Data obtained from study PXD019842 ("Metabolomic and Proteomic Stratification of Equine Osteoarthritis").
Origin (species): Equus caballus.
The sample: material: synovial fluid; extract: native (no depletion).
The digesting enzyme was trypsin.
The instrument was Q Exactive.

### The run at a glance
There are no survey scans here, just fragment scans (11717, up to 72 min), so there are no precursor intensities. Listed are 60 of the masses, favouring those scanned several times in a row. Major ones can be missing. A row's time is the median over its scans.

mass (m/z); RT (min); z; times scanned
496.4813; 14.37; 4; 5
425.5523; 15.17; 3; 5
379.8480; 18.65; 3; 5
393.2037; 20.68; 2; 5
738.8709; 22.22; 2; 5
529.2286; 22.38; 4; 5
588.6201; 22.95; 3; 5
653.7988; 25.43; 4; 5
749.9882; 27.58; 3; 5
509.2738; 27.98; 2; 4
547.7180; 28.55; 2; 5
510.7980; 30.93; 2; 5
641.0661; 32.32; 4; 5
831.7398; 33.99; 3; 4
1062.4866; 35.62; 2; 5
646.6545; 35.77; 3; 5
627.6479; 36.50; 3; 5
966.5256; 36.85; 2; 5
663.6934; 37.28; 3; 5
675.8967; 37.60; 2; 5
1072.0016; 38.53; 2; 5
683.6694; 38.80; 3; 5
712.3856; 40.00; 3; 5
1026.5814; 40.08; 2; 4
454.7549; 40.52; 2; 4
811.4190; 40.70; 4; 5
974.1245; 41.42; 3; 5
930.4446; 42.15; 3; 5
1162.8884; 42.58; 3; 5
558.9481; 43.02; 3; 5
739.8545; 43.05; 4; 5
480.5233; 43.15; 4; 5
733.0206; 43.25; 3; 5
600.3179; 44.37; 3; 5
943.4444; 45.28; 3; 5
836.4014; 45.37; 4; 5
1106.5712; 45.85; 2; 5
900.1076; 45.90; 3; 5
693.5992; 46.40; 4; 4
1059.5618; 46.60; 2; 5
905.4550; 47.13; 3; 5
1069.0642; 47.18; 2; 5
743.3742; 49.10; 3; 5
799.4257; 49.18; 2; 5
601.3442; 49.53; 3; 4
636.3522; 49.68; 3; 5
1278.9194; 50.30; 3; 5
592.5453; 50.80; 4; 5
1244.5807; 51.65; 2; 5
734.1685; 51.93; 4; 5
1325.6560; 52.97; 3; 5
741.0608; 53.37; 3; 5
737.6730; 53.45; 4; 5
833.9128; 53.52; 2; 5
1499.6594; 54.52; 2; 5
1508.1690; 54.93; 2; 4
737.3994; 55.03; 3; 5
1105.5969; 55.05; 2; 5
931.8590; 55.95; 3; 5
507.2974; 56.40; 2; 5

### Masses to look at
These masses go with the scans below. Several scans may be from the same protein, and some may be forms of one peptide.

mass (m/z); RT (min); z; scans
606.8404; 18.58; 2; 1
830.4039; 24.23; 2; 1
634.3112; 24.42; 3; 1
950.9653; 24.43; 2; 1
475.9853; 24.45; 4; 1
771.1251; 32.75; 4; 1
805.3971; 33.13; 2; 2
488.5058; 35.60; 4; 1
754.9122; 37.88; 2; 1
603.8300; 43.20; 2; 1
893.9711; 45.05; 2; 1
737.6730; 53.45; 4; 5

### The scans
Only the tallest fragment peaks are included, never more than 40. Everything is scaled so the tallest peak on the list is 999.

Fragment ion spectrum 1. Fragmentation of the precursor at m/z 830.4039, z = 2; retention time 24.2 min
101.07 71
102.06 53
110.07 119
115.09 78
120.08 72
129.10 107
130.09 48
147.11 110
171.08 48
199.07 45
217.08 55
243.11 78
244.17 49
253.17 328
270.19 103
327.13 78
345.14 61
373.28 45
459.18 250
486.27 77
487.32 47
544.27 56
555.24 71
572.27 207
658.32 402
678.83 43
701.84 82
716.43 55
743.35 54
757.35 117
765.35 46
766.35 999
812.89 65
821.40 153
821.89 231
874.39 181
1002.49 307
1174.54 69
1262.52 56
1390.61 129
Best match: LRSEGDGVYALNSEK with a sodium ion in place of a proton (+21.982 Da) (unlocalised)
Reliability: 40%
Peaks accounted for: [(147.11, "y1"), (1002.49, "y9"), (1174.54, "y11"), (1390.61, "y13"), (270.19, "b2"), (486.27, "b4"), (658.32, "b6"), (757.35, "b14++"), (129.10, "y1-H2O"), (130.09, "y1-NH3"), (765.35, "y14-NH3++"), (253.17, "b2-NH3"), (821.40, "precursor-H2O++"), (821.89, "precursor-NH3++"), (199.07, "SE-H2O internal"), (217.08, "SE internal"), (102.06, "immonium E")]

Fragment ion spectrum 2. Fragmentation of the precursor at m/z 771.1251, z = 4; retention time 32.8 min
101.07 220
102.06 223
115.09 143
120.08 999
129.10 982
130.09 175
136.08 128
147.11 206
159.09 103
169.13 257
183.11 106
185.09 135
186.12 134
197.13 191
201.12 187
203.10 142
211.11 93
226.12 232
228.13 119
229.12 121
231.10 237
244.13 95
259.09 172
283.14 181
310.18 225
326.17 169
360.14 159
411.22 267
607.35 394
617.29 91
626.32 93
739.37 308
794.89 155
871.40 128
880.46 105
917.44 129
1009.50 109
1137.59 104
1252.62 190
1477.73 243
Best match: DGKPVESGFTTEEVQPQN[Deamidated]KESWPVTYK
Reliability: 85%
Peaks accounted for: [(147.11, "y1"), (310.18, "y2"), (411.22, "y3"), (607.35, "y5"), (880.46, "y7"), (1009.50, "y8"), (1137.59, "y9"), (1252.62, "y10"), (1477.73, "y12"), (739.37, "y12++"), (626.32, "b6"), (917.44, "b9"), (129.10, "y1-H2O"), (130.09, "y1-NH3"), (794.89, "y13-NH3++"), (283.14, "b3-H2O"), (169.13, "PV-CO internal"), (183.11, "VT-H2O internal"), (185.09, "TT-H2O internal"), (186.12, "GK internal"), (197.13, "PV internal"), (201.12, "VT internal"), (203.10, "TT internal"), (211.11, "VE-H2O internal"), (226.12, "QP internal"), (228.13, "VQ internal"), (229.12, "VE internal"), (231.10, "TE internal"), (244.13, "N[Deamidated]K internal"), (259.09, "EE internal"), (326.17, "PVE internal"), (360.14, "TEE internal"), (617.29, "PVESGF internal"), (101.07, "immonium Q"), (102.06, "immonium E"), (120.08, "immonium F"), (136.08, "immonium Y"), (159.09, "immonium W")]

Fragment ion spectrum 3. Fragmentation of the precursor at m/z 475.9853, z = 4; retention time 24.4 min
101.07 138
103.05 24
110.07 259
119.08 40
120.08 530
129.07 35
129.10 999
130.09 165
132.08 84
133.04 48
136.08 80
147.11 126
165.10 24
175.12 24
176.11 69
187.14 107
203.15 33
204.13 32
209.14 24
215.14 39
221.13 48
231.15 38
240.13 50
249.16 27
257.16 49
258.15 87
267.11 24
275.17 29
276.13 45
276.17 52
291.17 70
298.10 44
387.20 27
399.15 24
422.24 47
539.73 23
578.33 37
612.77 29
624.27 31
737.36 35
Best match: [Carbamidomethyl]-VFTC[Carbamidomethyl]HVEHQQGVFQK
Reliability: 35%
Peaks accounted for: [(147.11, "y1"), (275.17, "y2"), (422.24, "y3"), (578.33, "y5"), (130.09, "y1-NH3"), (257.16, "y2-H2O"), (258.15, "y2-NH3"), (387.20, "b3-H2O"), (129.10, "a1"), (276.17, "a2"), (267.11, "EH internal"), (276.13, "FQ internal"), (298.10, "C[Carbamidomethyl]H internal"), (399.15, "TC[Carbamidomethyl]H internal"), (101.07, "immonium Q"), (110.07, "immonium H"), (120.08, "immonium F"), (133.04, "immonium C(cam)")]

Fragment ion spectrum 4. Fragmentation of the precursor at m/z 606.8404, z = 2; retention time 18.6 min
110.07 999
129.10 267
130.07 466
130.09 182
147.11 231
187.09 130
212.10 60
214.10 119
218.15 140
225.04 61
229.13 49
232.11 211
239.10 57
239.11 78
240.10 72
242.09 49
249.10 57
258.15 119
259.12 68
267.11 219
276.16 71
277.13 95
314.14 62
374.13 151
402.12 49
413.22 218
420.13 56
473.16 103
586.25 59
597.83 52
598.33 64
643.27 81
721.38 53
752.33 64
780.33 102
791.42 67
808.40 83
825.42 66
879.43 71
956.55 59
Best match: unidentified

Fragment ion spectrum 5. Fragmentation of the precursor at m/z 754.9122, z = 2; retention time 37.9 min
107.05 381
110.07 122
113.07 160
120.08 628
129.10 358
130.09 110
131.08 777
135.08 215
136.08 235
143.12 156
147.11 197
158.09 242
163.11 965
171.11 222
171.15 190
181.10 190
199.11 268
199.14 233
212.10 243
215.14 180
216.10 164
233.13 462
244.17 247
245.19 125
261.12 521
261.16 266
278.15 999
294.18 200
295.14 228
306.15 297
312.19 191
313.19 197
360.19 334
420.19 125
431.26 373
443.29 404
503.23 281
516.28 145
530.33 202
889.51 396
Best match: [Carbamidomethyl]-TFNTVPYVVGLNK
Reliability: 70%
Peaks accounted for: [(147.11, "y1"), (261.16, "y2"), (431.26, "y4"), (530.33, "y5"), (889.51, "y8"), (306.15, "b2"), (420.19, "b3"), (129.10, "y1-H2O"), (130.09, "y1-NH3"), (503.23, "b4-H2O"), (131.08, "a1"), (278.15, "a2"), (360.19, "VPY internal"), (516.28, "PYVVG internal"), (120.08, "immonium F"), (136.08, "immonium Y")]

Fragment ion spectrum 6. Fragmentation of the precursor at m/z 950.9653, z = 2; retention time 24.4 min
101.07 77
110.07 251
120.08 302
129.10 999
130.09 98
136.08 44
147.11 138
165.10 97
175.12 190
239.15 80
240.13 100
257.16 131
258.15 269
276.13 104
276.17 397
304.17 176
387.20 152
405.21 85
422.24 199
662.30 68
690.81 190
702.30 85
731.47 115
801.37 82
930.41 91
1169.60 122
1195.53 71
Best match: [Carbamidomethyl]-VFTC[Carbamidomethyl]HVEHQQGVFQK
Reliability: 75%
Peaks accounted for: [(147.11, "y1"), (422.24, "y3"), (304.17, "b2"), (405.21, "b3"), (702.30, "b5"), (801.37, "b6"), (930.41, "b7"), (1195.53, "b9"), (662.30, "b10++"), (690.81, "b11++"), (130.09, "y1-NH3"), (257.16, "y2-H2O"), (258.15, "y2-NH3"), (387.20, "b3-H2O"), (129.10, "a1"), (276.17, "a2"), (276.13, "FQ internal"), (101.07, "immonium Q"), (110.07, "immonium H"), (120.08, "immonium F")]

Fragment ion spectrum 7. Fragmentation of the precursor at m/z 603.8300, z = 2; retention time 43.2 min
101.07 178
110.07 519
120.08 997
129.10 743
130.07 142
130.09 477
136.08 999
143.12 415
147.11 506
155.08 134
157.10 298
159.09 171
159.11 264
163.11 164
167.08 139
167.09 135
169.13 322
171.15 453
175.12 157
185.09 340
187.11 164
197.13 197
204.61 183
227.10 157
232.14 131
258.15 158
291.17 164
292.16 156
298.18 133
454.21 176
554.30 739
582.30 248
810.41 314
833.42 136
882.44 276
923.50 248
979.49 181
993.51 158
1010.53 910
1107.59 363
Best match: VPSILDWVQK + a sodium ion in place of a proton (+21.982 Da) (site open)
Reliability: 90%
Peaks accounted for: [(147.11, "y1"), (810.41, "y6"), (923.50, "y7"), (1010.53, "y8"), (1107.59, "y9"), (554.30, "y9++"), (197.13, "b2"), (833.42, "b7"), (129.10, "y1-H2O"), (130.09, "y1-NH3"), (258.15, "y2-NH3"), (993.51, "y8-NH3"), (169.13, "a2"), (298.18, "PSI internal"), (101.07, "immonium Q"), (159.09, "immonium W")]

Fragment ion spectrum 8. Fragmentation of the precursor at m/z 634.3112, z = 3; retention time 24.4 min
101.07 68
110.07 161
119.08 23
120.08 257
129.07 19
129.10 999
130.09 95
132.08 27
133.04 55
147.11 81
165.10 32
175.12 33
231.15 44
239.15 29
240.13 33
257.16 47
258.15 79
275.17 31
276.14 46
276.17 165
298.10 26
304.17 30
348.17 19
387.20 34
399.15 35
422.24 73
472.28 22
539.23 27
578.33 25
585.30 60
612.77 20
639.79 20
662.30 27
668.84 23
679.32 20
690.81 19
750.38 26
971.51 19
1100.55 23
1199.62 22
Best match: [Carbamidomethyl]-VFTC[Carbamidomethyl]HVEHQQGVFQK
Reliability: 70%
Peaks accounted for: [(147.11, "y1"), (275.17, "y2"), (422.24, "y3"), (578.33, "y5"), (971.51, "y8"), (1100.55, "y9"), (1199.62, "y10"), (668.84, "y11++"), (304.17, "b2"), (662.30, "b10++"), (690.81, "b11++"), (130.09, "y1-NH3"), (257.16, "y2-H2O"), (258.15, "y2-NH3"), (387.20, "b3-H2O"), (129.10, "a1"), (276.17, "a2"), (276.14, "FQ internal"), (298.10, "C[Carbamidomethyl]H internal"), (399.15, "TC[Carbamidomethyl]H internal"), (101.07, "immonium Q"), (110.07, "immonium H"), (120.08, "immonium F"), (133.04, "immonium C(cam)")]

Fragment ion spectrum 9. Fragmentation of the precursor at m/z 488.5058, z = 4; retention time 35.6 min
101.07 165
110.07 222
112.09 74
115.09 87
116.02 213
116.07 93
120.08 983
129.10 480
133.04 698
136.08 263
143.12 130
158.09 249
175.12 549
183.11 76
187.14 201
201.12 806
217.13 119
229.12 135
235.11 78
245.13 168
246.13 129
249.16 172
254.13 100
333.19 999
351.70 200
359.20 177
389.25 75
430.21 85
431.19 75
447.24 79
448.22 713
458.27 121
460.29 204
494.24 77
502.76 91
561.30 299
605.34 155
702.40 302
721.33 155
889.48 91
Best match: N[Deamidated]LKKEDFQLLC[Carbamidomethyl]LDGTR
Reliability: 85%
Peaks accounted for: [(175.12, "y1"), (333.19, "y3"), (448.22, "y4"), (561.30, "y5"), (721.33, "y6"), (229.12, "b2"), (502.76, "b8++"), (158.09, "y1-NH3"), (430.21, "y4-H2O"), (431.19, "y4-NH3"), (494.24, "b8-NH3++"), (201.12, "a2"), (101.07, "immonium Q"), (112.09, "immonium R-NH3"), (120.08, "immonium F"), (133.04, "immonium C(cam)")]

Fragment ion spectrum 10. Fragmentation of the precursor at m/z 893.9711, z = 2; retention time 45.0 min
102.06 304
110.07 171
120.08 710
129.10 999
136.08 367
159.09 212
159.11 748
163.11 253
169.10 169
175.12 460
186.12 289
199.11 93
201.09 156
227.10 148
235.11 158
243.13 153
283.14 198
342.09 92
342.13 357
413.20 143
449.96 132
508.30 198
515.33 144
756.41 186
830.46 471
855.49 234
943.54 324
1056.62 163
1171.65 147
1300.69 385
Best match: SVDGKEDLIWELLNR
Reliability: 99%
Peaks accounted for: [(175.12, "y1"), (515.33, "y4"), (830.46, "y6"), (943.54, "y7"), (1056.62, "y8"), (1171.65, "y9"), (1300.69, "y10"), (169.10, "b2-H2O"), (159.11, "a2"), (102.06, "immonium E"), (159.09, "immonium W")]

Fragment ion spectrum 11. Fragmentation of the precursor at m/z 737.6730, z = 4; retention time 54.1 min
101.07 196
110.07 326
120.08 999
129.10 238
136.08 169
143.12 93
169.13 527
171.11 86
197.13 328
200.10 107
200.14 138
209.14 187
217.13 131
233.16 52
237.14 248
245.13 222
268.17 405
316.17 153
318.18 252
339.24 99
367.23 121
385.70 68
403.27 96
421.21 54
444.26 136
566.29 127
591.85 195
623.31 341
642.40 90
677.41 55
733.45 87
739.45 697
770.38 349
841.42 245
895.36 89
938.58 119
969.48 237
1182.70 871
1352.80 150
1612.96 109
Best match: HVSLEGFAQPVAVFLGIPFAKPPLGSLR
Reliability: 90%
Peaks accounted for: [(642.40, "y6"), (739.45, "y7"), (938.58, "y9"), (1182.70, "y11"), (591.85, "y11++"), (1352.80, "y13"), (733.45, "y14++"), (1612.96, "y15"), (237.14, "b2"), (566.29, "b5"), (623.31, "b6"), (770.38, "b7"), (385.70, "b7++"), (841.42, "b8"), (421.21, "b8++"), (969.48, "b9"), (209.14, "a2"), (143.12, "VA-CO internal"), (169.13, "PV-CO internal"), (171.11, "VA internal"), (197.13, "PV internal"), (200.10, "AQ internal"), (200.14, "AK internal"), (217.13, "PF-CO internal"), (245.13, "PF internal"), (268.17, "PVA internal"), (316.17, "PFA internal"), (318.18, "AVF internal"), (367.23, "PVAV internal"), (444.26, "PFAK internal"), (101.07, "immonium Q"), (110.07, "immonium H"), (120.08, "immonium F")]

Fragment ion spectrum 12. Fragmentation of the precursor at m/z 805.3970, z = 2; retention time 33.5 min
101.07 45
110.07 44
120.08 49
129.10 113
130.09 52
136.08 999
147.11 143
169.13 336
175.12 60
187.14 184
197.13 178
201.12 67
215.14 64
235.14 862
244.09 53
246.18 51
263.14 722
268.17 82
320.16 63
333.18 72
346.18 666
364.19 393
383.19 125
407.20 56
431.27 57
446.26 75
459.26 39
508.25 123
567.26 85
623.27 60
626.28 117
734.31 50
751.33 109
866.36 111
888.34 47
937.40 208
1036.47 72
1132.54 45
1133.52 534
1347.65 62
Best match: unassigned

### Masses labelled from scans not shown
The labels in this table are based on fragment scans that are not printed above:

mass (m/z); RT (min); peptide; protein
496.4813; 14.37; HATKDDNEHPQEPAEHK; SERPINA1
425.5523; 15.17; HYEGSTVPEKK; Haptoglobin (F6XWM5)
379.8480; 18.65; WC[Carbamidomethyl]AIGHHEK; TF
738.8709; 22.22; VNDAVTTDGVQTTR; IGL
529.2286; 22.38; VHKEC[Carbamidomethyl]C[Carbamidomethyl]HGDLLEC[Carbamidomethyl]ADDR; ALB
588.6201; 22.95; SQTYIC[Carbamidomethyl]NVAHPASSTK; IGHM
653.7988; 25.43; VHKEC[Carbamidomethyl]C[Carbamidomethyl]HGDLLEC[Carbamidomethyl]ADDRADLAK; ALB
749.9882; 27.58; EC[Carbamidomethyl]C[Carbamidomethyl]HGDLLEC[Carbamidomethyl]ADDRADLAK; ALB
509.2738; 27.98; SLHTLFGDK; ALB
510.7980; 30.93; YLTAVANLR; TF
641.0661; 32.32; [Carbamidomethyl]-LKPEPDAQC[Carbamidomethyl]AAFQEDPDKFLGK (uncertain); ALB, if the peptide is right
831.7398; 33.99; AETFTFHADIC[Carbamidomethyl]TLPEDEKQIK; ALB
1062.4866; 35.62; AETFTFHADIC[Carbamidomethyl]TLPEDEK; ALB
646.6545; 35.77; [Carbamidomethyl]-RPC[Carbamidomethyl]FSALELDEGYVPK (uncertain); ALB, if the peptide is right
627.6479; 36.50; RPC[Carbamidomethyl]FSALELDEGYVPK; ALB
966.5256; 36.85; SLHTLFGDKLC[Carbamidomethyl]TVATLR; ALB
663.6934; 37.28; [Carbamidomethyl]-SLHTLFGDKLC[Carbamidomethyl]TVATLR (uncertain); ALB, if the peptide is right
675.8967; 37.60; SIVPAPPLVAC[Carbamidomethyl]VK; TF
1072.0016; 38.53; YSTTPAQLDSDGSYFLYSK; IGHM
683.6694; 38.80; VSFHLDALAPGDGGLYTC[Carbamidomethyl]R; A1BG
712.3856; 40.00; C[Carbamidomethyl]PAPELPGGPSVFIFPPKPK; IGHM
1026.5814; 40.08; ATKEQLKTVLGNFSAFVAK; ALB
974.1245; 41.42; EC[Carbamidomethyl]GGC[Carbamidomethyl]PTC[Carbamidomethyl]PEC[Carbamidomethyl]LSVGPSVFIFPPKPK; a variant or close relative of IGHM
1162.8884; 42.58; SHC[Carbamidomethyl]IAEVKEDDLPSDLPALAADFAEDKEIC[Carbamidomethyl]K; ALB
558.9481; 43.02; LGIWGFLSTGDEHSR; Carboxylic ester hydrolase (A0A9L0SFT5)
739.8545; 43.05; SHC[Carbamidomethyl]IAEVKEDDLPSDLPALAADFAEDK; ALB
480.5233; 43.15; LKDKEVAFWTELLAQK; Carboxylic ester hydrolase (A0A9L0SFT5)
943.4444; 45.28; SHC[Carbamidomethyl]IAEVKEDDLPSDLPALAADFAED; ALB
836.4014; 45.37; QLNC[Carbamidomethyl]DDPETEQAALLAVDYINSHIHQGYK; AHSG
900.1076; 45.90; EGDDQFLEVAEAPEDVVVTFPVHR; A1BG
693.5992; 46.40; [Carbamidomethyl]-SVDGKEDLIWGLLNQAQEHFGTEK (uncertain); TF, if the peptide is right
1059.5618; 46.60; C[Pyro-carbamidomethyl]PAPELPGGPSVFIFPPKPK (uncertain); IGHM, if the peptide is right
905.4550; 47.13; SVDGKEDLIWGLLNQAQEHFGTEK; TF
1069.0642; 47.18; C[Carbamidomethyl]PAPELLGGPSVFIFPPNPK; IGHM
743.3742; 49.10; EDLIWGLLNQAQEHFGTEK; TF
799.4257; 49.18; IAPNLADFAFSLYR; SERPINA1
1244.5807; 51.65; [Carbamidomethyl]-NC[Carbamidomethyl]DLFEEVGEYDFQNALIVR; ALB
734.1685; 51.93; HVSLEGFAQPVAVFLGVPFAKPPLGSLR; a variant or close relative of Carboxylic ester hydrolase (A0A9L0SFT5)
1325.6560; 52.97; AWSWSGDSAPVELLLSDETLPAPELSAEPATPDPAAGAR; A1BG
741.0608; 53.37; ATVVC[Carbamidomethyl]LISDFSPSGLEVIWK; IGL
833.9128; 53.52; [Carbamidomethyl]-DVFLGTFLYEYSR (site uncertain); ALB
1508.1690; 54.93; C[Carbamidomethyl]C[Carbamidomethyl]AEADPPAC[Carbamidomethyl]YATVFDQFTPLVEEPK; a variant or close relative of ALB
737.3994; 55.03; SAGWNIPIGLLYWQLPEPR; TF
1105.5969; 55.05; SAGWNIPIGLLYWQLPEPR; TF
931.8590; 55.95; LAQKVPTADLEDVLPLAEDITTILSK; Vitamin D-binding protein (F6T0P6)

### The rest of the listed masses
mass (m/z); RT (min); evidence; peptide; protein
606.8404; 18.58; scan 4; unknown; -
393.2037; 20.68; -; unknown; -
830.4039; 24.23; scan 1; LRSEGDGVYALNSEK + a sodium ion in place of a proton (+21.982 Da) (site open) (only a guess); Haptoglobin (F6XWM5), if the peptide is right
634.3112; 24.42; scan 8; [Carbamidomethyl]-VFTC[Carbamidomethyl]HVEHQQGVFQK (uncertain); IGHM, if the peptide is right
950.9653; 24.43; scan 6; [Carbamidomethyl]-VFTC[Carbamidomethyl]HVEHQQGVFQK (uncertain); IGHM, if the peptide is right
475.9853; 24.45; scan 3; [Carbamidomethyl]-VFTC[Carbamidomethyl]HVEHQQGVFQK (only a guess); IGHM, if the peptide is right
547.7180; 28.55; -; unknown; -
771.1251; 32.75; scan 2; DGKPVESGFTTEEVQPQN[Deamidated]KESWPVTYK; IGHM
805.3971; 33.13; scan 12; unknown; -
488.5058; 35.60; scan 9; N[Deamidated]LKKEDFQLLC[Carbamidomethyl]LDGTR; Transferrin (F6PKE1)
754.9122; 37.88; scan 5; [Carbamidomethyl]-TFNTVPYVVGLNK (uncertain); Carboxylic ester hydrolase (A0A9L0SFT5), if the peptide is right
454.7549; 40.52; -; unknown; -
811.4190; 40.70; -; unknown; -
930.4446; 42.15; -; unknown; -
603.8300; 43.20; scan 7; VPSILDWVQK and a sodium ion in place of a proton (+21.982 Da), position not fixed by the fragments; Haptoglobin (F6XWM5)
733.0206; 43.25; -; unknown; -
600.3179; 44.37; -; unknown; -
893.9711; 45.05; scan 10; SVDGKEDLIWELLNR; Transferrin (F6PKE1)
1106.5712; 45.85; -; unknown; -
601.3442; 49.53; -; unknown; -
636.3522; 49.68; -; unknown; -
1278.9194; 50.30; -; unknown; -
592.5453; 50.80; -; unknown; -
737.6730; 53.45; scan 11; HVSLEGFAQPVAVFLGIPFAKPPLGSLR; Carboxylic ester hydrolase (A0A9L0SFT5)
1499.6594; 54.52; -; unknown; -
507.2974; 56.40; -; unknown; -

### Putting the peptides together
- Scans 9 and 10: 2 peptides of Transferrin (TF, F6PKE1). These scans cover residues 230-244 and 531-546 of its 656 residues.